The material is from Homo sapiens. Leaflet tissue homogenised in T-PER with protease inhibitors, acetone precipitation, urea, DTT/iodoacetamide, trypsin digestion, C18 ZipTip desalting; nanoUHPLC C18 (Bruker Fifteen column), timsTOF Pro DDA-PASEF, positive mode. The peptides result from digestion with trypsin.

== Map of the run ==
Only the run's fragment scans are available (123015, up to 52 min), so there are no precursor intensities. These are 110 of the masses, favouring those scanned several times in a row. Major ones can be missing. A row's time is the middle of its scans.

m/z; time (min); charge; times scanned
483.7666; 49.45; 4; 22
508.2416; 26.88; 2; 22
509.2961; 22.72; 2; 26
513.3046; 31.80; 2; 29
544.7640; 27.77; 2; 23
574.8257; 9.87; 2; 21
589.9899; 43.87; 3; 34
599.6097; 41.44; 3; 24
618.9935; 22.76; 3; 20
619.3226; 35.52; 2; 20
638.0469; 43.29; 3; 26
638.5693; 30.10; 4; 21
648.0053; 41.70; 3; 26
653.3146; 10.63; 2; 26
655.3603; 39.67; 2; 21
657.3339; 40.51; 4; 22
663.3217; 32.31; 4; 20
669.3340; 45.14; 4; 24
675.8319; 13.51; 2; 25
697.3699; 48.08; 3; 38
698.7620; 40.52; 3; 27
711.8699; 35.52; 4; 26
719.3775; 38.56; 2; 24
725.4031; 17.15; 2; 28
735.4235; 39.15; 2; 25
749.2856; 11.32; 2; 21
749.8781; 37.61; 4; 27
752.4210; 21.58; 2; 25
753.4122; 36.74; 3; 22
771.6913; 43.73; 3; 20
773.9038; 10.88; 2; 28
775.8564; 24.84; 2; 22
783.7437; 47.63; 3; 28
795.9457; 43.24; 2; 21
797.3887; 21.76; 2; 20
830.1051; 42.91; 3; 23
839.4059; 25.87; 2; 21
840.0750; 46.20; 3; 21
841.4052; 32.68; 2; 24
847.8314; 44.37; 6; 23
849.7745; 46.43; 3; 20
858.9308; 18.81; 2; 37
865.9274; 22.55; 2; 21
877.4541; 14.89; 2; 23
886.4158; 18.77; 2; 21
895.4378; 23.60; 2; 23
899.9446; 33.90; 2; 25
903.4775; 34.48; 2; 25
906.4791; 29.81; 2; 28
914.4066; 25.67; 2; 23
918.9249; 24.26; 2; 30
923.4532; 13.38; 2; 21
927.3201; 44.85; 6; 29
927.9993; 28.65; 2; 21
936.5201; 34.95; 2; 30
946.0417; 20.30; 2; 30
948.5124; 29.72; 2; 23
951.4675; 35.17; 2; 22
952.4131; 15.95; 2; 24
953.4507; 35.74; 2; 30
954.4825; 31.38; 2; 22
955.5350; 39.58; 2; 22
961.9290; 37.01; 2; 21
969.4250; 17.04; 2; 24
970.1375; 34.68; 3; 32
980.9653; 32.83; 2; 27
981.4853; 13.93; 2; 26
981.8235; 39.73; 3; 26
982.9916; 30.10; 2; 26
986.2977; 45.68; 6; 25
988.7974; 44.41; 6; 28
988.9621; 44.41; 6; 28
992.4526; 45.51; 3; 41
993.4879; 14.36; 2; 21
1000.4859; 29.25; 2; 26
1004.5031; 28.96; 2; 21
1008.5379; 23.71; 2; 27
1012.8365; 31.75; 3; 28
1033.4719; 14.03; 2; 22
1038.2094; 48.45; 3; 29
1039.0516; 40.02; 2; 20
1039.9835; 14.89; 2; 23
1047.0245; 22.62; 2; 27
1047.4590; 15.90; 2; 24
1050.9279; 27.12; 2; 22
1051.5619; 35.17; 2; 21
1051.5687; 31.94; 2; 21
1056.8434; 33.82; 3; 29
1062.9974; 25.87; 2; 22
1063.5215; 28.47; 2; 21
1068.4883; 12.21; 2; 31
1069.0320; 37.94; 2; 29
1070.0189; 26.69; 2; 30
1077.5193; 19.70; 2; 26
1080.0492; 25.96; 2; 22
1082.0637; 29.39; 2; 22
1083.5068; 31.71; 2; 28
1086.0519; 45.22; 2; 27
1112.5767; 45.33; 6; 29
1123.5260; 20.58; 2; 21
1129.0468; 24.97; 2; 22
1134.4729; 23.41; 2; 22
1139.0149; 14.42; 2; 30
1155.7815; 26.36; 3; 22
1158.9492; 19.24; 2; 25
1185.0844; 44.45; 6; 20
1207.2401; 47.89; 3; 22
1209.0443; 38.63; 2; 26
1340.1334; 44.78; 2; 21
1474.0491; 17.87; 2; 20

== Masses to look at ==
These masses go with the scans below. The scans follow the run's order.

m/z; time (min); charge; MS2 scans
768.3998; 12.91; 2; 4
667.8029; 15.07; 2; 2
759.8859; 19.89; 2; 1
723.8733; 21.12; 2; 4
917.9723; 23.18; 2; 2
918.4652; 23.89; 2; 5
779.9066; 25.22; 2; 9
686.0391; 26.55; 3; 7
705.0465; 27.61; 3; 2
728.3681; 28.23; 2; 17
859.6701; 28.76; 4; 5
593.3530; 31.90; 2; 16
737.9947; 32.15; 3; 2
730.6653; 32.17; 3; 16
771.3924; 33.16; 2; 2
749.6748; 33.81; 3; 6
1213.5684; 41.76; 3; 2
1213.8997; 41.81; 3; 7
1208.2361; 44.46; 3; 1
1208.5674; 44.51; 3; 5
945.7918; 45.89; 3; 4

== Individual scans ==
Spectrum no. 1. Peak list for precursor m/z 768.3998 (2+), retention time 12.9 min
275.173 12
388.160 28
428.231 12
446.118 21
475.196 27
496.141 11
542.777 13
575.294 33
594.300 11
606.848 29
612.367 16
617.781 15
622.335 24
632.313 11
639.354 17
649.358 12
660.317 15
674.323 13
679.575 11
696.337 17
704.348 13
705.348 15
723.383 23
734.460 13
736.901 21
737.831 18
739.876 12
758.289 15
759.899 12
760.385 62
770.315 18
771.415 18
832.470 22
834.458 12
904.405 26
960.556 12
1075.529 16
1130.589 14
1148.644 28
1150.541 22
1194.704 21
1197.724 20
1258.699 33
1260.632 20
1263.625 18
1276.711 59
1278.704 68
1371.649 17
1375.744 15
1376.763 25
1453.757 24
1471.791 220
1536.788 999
Proposed peptides:
* C[Carbamidomethyl]VQSTKPSLM[Oxidation]IQK (0.90)
Peak assignments: y11 at 1276.711, y11-H2O at 1258.699, b3 at 388.160, y10 at 1148.644, b4 at 475.196, y7 at 832.470, b12-H2O at 1371.649, y12 at 1375.744, b6 at 704.348, precursor-NH3 2+ at 759.899, y8 at 960.556, y2 at 275.173

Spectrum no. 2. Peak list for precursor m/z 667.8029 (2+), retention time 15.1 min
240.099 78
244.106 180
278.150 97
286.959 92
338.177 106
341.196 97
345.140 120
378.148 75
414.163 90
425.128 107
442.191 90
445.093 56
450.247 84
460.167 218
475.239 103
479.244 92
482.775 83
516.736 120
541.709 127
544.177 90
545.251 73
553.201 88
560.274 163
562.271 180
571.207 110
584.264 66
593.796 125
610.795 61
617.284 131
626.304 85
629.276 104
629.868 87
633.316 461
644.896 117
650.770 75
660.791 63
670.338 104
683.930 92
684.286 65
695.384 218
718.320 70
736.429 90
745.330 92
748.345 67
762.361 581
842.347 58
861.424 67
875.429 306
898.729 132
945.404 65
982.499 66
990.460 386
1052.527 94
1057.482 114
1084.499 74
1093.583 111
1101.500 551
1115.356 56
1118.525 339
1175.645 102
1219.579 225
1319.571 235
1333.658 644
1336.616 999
Proposed peptides:
* DTQDIEASHYR (0.99)
Peak assignments: y6 at 762.361, y9-NH3 at 1101.500, y5 at 633.316, y8 at 990.460, y9 at 1118.525, y7 at 875.429, y10 at 1219.579, b4 at 460.167, y4 at 562.271, b3 at 345.140, y2 at 338.177, y3 at 475.239, y6-NH3 at 745.330, y4-NH3 at 545.251, b6-H2O at 684.286, b8-H2O at 842.347

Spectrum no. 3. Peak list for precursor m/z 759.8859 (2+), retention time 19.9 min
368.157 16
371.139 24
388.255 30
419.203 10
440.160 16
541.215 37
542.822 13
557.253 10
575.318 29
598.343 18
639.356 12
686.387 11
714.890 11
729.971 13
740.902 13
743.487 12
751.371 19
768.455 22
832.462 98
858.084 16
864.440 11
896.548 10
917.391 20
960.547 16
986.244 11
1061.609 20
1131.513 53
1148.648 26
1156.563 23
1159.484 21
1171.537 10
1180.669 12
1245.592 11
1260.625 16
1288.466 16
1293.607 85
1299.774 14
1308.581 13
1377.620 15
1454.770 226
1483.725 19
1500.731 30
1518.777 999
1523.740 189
Proposed peptides:
* C[Carbamidomethyl]VQ[Ammonia-loss]STKPSLM[Oxidation]IQK (0.35)
Peak assignments: precursor at 1518.777, y7 at 832.462, b10 at 1131.513, b5-H2O at 541.215, y3 at 388.255, y10 at 1148.648, b3 at 371.139, y9 at 1061.609, precursor-NH3 2+ at 751.371, b4-H2O at 440.160, y8 at 960.547, b10-H2O 2+ at 557.253

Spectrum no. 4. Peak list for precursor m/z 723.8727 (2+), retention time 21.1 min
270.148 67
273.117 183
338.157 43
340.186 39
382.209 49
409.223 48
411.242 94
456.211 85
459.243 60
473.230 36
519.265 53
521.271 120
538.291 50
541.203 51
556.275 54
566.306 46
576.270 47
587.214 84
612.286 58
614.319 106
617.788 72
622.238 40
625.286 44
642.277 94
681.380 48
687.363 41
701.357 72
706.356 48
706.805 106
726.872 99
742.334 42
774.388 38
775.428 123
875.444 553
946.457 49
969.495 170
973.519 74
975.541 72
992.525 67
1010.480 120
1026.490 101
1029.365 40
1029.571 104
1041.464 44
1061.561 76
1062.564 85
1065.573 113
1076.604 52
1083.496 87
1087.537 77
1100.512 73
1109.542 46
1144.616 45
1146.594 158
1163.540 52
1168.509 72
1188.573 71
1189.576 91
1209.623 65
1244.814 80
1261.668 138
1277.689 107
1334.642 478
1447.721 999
Proposed peptides:
* GQSISVTSIRPC[Carbamidomethyl]AA (0.99)
Peak assignments: y8 at 875.444, b3 at 273.117, y12 at 1261.668, b10 at 1029.571, y10 iso1 at 1062.564, b5-NH3 at 456.211, y10 at 1061.561, y6 at 687.363, y7 at 774.388, b5 at 473.230

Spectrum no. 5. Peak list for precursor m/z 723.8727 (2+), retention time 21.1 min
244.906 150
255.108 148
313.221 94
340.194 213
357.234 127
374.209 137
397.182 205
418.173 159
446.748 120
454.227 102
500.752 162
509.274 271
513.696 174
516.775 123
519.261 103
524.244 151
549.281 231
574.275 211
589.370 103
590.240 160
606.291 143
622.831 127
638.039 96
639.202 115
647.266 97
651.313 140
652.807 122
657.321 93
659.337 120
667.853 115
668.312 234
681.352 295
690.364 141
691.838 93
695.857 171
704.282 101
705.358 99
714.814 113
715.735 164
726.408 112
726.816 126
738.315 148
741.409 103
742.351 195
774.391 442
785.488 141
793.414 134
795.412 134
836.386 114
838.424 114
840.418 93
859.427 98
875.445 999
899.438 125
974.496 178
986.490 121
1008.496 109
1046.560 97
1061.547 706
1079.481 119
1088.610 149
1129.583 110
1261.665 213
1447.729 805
The same precursor as scan 4 and at about the same time. Recurring here: scan 4's y7, y8, y10 and y12.
Proposed peptides:
* GQSISVTSIRPC[Carbamidomethyl]AA (0.99)
Peak assignments: y8 at 875.445, y10 at 1061.547, y7 at 774.391, y12 at 1261.665, y5 at 574.275, y9 at 974.496, y4 at 418.173, b3-H2O at 255.108, y12-NH3 2+ at 622.831

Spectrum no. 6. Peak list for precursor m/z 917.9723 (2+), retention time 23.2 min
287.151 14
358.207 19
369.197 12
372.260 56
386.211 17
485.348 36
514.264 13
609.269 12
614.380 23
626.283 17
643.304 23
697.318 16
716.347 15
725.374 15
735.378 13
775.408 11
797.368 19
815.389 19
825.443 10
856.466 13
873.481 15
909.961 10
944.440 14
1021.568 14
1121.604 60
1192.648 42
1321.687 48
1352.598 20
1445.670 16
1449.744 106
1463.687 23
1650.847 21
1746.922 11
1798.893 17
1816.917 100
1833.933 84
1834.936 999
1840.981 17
Proposed peptides:
* ANTVQEATFQMELPKK (0.99)
Peak assignments: precursor at 1834.936, y12 at 1449.744, y9 at 1121.604, y3 at 372.260, y11 at 1321.687, y10 at 1192.648, y4 at 485.348, b13 at 1463.687, y5 at 614.380, b6 at 643.304, a4 at 358.207, b8 at 815.389, b8-H2O at 797.368, b6-NH3 at 626.283, b4 at 386.211, b7-NH3 at 697.318, b13-H2O at 1445.670, y7 at 873.481, y12 2+ at 725.374, b9-H2O at 944.440, b5 at 514.264, y7-NH3 at 856.466, y14 2+ at 825.443

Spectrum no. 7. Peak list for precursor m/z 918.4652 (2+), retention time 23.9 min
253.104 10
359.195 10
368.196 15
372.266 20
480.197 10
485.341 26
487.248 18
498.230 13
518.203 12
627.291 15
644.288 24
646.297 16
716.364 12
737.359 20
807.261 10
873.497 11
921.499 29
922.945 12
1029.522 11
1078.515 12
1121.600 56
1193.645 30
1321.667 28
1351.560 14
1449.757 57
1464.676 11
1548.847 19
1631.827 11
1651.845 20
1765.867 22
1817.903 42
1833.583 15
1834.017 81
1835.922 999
Compared with scan 6, the neutral mass is about 0.99 Da heavier. The peaks in common include scan 6's y3, y4, y7, y9, y11 and y12. Moved by the same mass: that scan's b6 to 644.288, b13 to 1464.676.
Proposed peptides:
* AN[Deamidated]TVQEATFQMELPKK (0.75)
* ANTVQ[Deamidated]EATFQMELPKK (0.10)
Peak assignments (top candidate): precursor at 1835.922, y12 at 1449.757, y9 at 1121.600, y11 at 1321.667, y4 at 485.341, b6 at 644.288, y3 at 372.266, b12 at 1351.560, y12-H2O 2+ at 716.364, b13 at 1464.676, y14-H2O at 1631.827, y7 at 873.497

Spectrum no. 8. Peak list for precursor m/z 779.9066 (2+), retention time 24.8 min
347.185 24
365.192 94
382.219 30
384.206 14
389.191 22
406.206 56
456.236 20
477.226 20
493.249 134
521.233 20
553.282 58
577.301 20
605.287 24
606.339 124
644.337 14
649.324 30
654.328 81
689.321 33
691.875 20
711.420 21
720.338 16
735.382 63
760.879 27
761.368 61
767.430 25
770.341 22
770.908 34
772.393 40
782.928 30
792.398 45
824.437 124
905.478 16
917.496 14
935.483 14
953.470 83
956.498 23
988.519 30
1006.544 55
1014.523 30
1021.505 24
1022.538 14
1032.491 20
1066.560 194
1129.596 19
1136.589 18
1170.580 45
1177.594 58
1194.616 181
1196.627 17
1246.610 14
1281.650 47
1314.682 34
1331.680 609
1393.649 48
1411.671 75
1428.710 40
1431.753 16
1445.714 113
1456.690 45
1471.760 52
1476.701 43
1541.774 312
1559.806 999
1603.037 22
Proposed peptides:
* LNHQLEGLTFQMK (0.99)
Peak assignments: y11 at 1331.680, y9 at 1066.560, y10 at 1194.616, b4 at 493.249, b5 at 606.339, y7 at 824.437, y12 at 1445.714, b3 at 365.192, y8 at 953.470, y5 at 654.328, b6 at 735.382, y10-NH3 at 1177.594, y4 at 553.282, y3 at 406.206, b9 at 1006.544, b11 at 1281.650, b7 at 792.398, y12-NH3 at 1428.710, precursor-H2O 2+ at 770.908, b9-H2O at 988.519, b3-H2O at 347.185, y3-NH3 at 389.191, b10 2+ at 577.301, b10-NH3 at 1136.589, b8 at 905.478, y8-H2O at 935.483, y6 2+ at 384.206

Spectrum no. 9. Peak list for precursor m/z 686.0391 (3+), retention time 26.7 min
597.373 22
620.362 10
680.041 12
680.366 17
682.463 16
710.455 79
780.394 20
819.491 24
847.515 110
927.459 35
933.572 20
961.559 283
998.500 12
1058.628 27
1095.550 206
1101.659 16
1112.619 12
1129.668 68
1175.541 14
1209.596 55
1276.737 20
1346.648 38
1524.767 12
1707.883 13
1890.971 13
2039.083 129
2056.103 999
Proposed peptides:
* VRVELLHNPAFC[Carbamidomethyl]SLATTK (0.99)
Peak assignments: precursor at 2056.103, b8 at 961.559, y10 at 1095.550, b7 at 847.515, b6 at 710.455, y11 at 1209.596, y12 at 1346.648, y8 at 927.459, b5 at 597.373, y7 at 780.394, precursor-NH3 3+ at 680.366, a6 at 682.463, precursor-H2O 3+ at 680.041, b10-NH3 at 1112.619, y9 at 998.500, y6 at 620.362

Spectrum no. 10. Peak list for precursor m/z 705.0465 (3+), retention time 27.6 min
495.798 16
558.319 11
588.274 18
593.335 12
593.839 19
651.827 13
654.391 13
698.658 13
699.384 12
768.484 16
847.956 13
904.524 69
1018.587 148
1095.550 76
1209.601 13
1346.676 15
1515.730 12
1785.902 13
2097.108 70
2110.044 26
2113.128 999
Proposed peptides:
* [Carbamidomethyl]-VRVELLHNPAFC[Carbamidomethyl]SLATTK (0.30)
* VRVE[Carbamidomethyl]LLHNPAFC[Carbamidomethyl]SLATTK (0.05)
Peak assignments (top candidate): precursor at 2113.128, b8 at 1018.587, y10 at 1095.550, b7 at 904.524, b10 2+ at 593.839, y12 at 1346.676, y11 at 1209.601, b5 at 654.391, precursor-NH3 3+ at 699.384, b9 2+ at 558.319

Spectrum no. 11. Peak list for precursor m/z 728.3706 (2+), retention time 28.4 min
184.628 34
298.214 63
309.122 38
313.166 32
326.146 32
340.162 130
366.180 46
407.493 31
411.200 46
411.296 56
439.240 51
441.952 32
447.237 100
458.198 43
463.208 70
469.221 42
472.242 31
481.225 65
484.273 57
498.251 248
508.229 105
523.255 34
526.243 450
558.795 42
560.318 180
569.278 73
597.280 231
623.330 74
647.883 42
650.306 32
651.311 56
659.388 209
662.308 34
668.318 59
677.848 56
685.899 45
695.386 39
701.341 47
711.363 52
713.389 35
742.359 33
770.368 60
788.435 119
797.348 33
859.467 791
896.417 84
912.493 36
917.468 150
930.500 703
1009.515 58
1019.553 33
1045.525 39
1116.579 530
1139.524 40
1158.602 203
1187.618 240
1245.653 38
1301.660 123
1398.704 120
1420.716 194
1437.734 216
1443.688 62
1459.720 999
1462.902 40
Proposed peptides:
* GPGGAWAAEVISNAR (0.99)
Peak assignments: y8 at 859.467, y9 at 930.500, y10 at 1116.579, b6 at 526.243, a6 at 498.251, y11 at 1187.618, b7 at 597.280, y6 at 659.388, y5 at 560.318, b5 at 340.162, y13 at 1301.660, y14 at 1398.704, y7 at 788.435, b6-H2O at 508.229, y4 at 447.237, b10 at 896.417, b8 at 668.318, b11 at 1009.515, int(PGGAW) at 469.221, y10 2+ at 558.795, y9-H2O at 912.493, b9 at 797.348, b8-H2O at 650.306

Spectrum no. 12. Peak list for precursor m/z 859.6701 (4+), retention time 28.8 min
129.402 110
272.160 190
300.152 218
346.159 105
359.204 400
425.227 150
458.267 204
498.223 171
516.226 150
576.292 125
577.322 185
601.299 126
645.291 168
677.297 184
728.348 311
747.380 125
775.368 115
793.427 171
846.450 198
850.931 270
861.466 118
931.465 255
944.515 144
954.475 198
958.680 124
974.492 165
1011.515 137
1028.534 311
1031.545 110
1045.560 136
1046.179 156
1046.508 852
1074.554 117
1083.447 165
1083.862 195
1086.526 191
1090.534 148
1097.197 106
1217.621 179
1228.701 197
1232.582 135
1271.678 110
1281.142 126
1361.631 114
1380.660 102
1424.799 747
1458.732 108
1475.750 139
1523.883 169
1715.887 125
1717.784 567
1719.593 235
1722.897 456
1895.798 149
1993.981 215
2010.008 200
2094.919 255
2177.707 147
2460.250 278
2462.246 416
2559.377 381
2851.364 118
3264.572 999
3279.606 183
Proposed peptides: no confident match

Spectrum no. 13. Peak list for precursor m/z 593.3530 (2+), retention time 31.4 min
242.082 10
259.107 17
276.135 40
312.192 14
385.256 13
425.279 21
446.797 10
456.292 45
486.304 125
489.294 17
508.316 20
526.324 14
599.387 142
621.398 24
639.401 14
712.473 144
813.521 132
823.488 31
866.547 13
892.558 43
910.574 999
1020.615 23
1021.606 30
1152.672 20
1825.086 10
Proposed peptides:
* FQPTLLTLPR (0.99)
Peak assignments: y8 at 910.574, y6 at 712.473, y5 at 599.387, y7 at 813.521, y4 at 486.304, y8-H2O at 892.558, b2 at 276.135, y9-NH3 at 1021.606, y9-H2O at 1020.615, int(PTLL) at 425.279, b2-NH3 at 259.107, int(PTLLT) at 526.324, int(PTL) at 312.192, y3 at 385.256

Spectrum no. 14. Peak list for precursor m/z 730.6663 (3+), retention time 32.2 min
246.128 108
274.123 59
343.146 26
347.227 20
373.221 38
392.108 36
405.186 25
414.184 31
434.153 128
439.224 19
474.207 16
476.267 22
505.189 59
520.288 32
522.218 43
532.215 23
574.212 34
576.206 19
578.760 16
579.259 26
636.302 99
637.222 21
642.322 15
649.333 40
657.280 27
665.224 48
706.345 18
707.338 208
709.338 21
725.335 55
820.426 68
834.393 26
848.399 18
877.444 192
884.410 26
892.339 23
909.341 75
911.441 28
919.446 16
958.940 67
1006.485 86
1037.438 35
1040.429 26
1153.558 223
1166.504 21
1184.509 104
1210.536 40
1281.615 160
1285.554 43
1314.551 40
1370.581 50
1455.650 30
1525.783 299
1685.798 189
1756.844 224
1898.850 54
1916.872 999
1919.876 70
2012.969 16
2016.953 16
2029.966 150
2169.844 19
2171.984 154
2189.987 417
Proposed peptides:
* C[Carbamidomethyl]LC[Carbamidomethyl]AC[Carbamidomethyl]PFKFEGIAC[Carbamidomethyl]EISK (0.99)
Peak assignments: y16 at 1916.872, precursor at 2189.987, y13 at 1525.783, y15 at 1756.844, y10 at 1153.558, y6 at 707.338, y8 at 877.444, y14 at 1685.798, y17 at 2029.966, b3 at 434.153, a2 at 246.128, b9 at 1184.509, y5 at 636.302, y9 at 1006.485, b7 at 909.341, y7 at 820.426, y16 2+ at 958.940, b4 at 505.189, b2 at 274.123, y16-H2O at 1898.850, b11 at 1370.581, b5 at 665.224, int(PFKFE) at 649.333, int(PFK) at 373.221, int(C[Carbamidomethyl]AC[Carbamidomethyl]) at 392.108, b8 at 1037.438, b10 2+ at 657.280, y14-H2O 2+ at 834.393, y4 at 476.267, b9-H2O at 1166.504, a5 at 637.222, y3 at 347.227, y8 2+ at 439.224, y12-NH3 2+ at 706.345

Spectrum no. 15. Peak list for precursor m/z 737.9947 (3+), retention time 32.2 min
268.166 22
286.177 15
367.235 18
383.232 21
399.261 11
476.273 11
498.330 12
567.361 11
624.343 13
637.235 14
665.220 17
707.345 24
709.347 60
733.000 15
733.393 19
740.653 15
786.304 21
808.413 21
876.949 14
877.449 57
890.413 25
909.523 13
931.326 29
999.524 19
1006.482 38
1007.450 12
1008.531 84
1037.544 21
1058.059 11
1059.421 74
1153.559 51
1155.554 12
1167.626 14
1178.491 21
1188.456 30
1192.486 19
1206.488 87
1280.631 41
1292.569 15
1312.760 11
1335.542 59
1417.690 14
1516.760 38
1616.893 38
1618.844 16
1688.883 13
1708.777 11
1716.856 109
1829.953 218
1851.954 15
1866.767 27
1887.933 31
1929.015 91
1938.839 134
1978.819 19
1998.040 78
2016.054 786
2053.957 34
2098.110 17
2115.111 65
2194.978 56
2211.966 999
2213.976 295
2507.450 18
Proposed peptides: no reliable match

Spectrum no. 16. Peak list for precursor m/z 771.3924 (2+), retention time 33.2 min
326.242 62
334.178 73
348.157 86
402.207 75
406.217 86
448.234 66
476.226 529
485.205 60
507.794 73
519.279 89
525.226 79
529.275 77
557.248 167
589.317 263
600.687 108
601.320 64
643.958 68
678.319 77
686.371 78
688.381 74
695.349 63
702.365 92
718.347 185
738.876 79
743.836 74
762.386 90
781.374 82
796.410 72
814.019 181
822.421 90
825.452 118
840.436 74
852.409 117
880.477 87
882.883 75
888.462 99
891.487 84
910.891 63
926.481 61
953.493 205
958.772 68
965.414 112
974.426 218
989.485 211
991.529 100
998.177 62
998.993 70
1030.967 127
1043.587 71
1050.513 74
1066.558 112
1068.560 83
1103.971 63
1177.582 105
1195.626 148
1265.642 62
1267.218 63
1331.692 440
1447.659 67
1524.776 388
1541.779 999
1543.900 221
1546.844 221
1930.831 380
Relative to scan 8, the neutral mass is about 17.03 Da lighter. The peaks in common include scan 8's y3, y9 and y11. Moved by the same mass: that scan's b4 to 476.226, b5 to 589.317, b6 to 718.347, b8 to 888.462.
Proposed peptides:
* LN[Ammonia-loss]HQLEGLTFQMK (0.50)
* LNHQ[Ammonia-loss]LEGLTFQMK (0.20)
Peak assignments (top candidate): b4 at 476.226, y11 at 1331.692, b5 at 589.317, y8 at 953.493, b6 at 718.347, y9 at 1066.558, y10-NH3 at 1177.582, b8 at 888.462, precursor-H2O 2+ at 762.386, y3 at 406.217, a4 at 448.234

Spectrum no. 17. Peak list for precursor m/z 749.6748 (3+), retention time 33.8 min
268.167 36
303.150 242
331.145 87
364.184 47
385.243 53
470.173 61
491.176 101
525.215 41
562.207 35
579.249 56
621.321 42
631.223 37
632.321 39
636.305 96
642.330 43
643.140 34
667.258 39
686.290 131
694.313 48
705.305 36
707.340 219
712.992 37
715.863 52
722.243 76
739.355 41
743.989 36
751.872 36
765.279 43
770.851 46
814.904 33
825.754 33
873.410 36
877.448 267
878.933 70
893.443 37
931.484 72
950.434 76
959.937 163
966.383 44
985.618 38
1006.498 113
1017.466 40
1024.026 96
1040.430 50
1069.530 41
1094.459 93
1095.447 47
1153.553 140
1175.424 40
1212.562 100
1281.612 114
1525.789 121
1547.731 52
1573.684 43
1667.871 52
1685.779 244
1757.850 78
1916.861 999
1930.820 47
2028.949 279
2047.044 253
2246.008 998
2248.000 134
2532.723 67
Against scan 14, the neutral mass is about 57.03 Da heavier. The peaks in common include that scan's y5, y6, y8, y9, y10, y13, y14 and y16. Moved by the same mass: that scan's b2 to 331.145, b3 to 491.176, b4 to 562.207, b5 to 722.243, b8 to 1094.459.
Proposed peptides:
* [Carbamidomethyl]-C[Carbamidomethyl]LC[Carbamidomethyl]AC[Carbamidomethyl]PFKFEGIAC[Carbamidomethyl]EISK (0.70)
Peak assignments: y16 at 1916.861, y8 at 877.448, y14 at 1685.779, a2 at 303.150, y6 at 707.340, y10 at 1153.553, y13 at 1525.789, y9 at 1006.498, b3 at 491.176, y5 at 636.305, b8 at 1094.459, b2 at 331.145, b5 at 722.243, y16-NH3 2+ at 950.434, y15 2+ at 878.933, b12 2+ at 770.851, y11-H2O 2+ at 632.321, b11-H2O 2+ at 705.305, precursor-NH3 3+ at 743.989, b4 at 562.207

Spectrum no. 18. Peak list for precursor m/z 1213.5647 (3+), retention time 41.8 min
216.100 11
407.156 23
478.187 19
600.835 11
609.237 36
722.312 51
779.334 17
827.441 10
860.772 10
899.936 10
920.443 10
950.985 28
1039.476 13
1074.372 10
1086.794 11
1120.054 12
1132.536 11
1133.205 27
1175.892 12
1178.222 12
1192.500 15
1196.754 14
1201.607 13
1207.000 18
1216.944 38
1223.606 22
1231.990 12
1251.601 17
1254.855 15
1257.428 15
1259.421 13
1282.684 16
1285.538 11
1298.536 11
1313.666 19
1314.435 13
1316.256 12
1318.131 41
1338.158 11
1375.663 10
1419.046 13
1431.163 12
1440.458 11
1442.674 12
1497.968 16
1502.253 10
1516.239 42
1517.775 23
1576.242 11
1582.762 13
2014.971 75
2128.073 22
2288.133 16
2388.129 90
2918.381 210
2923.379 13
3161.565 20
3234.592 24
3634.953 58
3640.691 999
Proposed peptides:
* NEYAMIGNNMITC[Carbamidomethyl]INGIWTELPM[Oxidation]C[Carbamidomethyl]VATHQLK (0.60)
Peak assignments: y20 at 2388.129, b6 at 722.312, b5 at 609.237, b3 at 407.156, y27 at 3161.565, b4 at 478.187, y11 at 1313.666, b7 at 779.334, a2 at 216.100, y29 3+ at 1132.536

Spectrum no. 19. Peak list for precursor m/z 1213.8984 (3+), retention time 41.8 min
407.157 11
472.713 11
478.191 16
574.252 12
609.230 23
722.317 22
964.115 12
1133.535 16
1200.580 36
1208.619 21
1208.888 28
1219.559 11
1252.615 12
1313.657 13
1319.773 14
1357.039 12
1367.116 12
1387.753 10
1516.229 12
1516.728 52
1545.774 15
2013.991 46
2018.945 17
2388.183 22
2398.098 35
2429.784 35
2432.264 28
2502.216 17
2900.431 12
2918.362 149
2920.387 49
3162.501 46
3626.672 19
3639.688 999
Proposed peptides:
* NEYAMIGNNMITC[Carbamidomethyl]IN[Deamidated]GIWTELPM[Oxidation]C[Carbamidomethyl]VATHQLK (0.20)
* NEYAMIGN[Deamidated]NMITC[Carbamidomethyl]INGIWTELPM[Oxidation]C[Carbamidomethyl]VATHQLK (0.15)
* NEYAMIGNN[Deamidated]MITC[Carbamidomethyl]INGIWTELPM[Oxidation]C[Carbamidomethyl]VATHQLK (0.15)
Peak assignments (top candidate): precursor at 3639.688, y25 at 2918.362, y27 at 3162.501, y10 at 1200.580, b5 at 609.230, b6 at 722.317, y21 at 2502.216, b4 at 478.191, y11 at 1313.657, y26 2+ at 1516.229, b3 at 407.157

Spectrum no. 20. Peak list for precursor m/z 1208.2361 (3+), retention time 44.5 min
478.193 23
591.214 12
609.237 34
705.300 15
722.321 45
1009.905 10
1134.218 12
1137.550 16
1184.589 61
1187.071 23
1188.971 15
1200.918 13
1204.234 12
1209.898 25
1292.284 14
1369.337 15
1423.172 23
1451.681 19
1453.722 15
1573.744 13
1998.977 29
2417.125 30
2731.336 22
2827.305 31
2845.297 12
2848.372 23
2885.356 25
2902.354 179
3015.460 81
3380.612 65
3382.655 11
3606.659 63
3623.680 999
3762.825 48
Proposed peptides:
* NEYAMIGNNMITC[Carbamidomethyl]INGIWTELPMC[Carbamidomethyl]VATHQLK (0.60)
Peak assignments: y10 at 1184.589, b6 at 722.321, b5 at 609.237, y24-NH3 at 2827.305, b4 at 478.193, b6-NH3 at 705.300, b5-H2O at 591.214

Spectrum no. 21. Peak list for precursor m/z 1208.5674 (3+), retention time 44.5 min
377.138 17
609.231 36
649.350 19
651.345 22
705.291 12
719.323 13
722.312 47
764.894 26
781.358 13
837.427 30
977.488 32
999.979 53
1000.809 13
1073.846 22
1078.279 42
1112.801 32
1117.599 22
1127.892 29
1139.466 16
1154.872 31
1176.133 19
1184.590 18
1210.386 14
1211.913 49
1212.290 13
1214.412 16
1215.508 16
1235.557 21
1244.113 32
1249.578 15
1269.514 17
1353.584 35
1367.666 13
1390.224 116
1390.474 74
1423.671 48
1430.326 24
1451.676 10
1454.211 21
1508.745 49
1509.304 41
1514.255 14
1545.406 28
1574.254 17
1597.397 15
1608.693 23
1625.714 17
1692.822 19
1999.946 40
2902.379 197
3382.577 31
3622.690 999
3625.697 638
Proposed peptides:
* NEYAMIGNNMITC[Carbamidomethyl]IN[Deamidated]GIWTELPMC[Carbamidomethyl]VATHQLK (0.35)
* NEYAMIGN[Deamidated]NMITC[Carbamidomethyl]INGIWTELPMC[Carbamidomethyl]VATHQLK (0.15)
* NEYAMIGNN[Deamidated]MITC[Carbamidomethyl]INGIWTELPMC[Carbamidomethyl]VATHQLK (0.10)
Peak assignments (top candidate): y25 at 2902.379, y17 2+ at 999.979, b6 at 722.312, b5 at 609.231, b14-NH3 at 1608.693, y11 2+ at 649.350, y10 at 1184.590, b14 at 1625.714, b6-NH3 at 705.291, y25 2+ at 1451.676

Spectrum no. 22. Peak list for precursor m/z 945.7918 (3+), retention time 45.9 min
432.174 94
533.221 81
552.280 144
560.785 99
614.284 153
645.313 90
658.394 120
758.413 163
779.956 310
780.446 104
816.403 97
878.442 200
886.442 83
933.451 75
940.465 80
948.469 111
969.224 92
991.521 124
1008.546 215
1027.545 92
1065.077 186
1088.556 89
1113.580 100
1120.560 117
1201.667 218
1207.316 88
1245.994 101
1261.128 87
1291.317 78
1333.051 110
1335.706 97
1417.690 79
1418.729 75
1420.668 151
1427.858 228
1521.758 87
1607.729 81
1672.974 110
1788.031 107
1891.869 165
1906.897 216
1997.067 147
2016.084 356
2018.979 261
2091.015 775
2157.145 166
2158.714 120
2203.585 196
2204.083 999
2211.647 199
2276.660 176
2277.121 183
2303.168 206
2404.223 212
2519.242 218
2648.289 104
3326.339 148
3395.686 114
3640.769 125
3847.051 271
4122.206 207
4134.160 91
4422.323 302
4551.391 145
Proposed peptides:
* STQDTVIALDALSAYWIASH[Carbamidomethyl]TTEER (0.25)
* STQDTVIALDALSAYWIASHTTE[Carbamidomethyl]ER (0.05)
* STQDTVIALDALSAYWIASHTTEE[Carbamidomethyl]R (0.05)
Peak assignments (top candidate): y19 at 2204.083, y18 at 2091.015, y22 at 2519.242, y16 at 1906.897, y21 at 2404.223, y20 at 2303.168, b6-H2O at 614.284, b8 at 816.403, b4 at 432.174, y13 at 1607.729, b5 at 533.221

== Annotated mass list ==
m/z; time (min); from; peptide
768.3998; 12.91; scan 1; C[Carbamidomethyl]VQSTKPSLM[Oxidation]IQK
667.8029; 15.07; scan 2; DTQDIEASHYR
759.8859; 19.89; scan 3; C[Carbamidomethyl]VQ[Ammonia-loss]STKPSLM[Oxidation]IQK (only a guess)
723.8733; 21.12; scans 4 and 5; GQSISVTSIRPC[Carbamidomethyl]AA
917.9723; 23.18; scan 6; ANTVQEATFQMELPKK
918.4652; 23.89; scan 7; AN[Deamidated]TVQEATFQMELPKK (site uncertain)
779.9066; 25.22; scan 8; LNHQLEGLTFQMK
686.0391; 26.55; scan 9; VRVELLHNPAFC[Carbamidomethyl]SLATTK
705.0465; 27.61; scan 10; [Carbamidomethyl]-VRVELLHNPAFC[Carbamidomethyl]SLATTK (only a guess)
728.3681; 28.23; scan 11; GPGGAWAAEVISNAR
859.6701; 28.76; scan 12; no label
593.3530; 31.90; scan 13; FQPTLLTLPR
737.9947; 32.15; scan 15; no label
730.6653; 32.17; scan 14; C[Carbamidomethyl]LC[Carbamidomethyl]AC[Carbamidomethyl]PFKFEGIAC[Carbamidomethyl]EISK
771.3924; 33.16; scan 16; LN[Ammonia-loss]HQLEGLTFQMK (uncertain)
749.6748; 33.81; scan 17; [Carbamidomethyl]-C[Carbamidomethyl]LC[Carbamidomethyl]AC[Carbamidomethyl]PFKFEGIAC[Carbamidomethyl]EISK (uncertain)
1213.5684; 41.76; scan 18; NEYAMIGNNMITC[Carbamidomethyl]INGIWTELPM[Oxidation]C[Carbamidomethyl]VATHQLK (uncertain)
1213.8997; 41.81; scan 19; NEYAMIGNNMITC[Carbamidomethyl]IN[Deamidated]GIWTELPM[Oxidation]C[Carbamidomethyl]VATHQLK (only a guess)
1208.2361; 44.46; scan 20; NEYAMIGNNMITC[Carbamidomethyl]INGIWTELPMC[Carbamidomethyl]VATHQLK (uncertain)
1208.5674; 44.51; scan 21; NEYAMIGNNMITC[Carbamidomethyl]IN[Deamidated]GIWTELPMC[Carbamidomethyl]VATHQLK (only a guess)
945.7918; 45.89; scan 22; STQDTVIALDALSAYWIASH[Carbamidomethyl]TTEER (only a guess)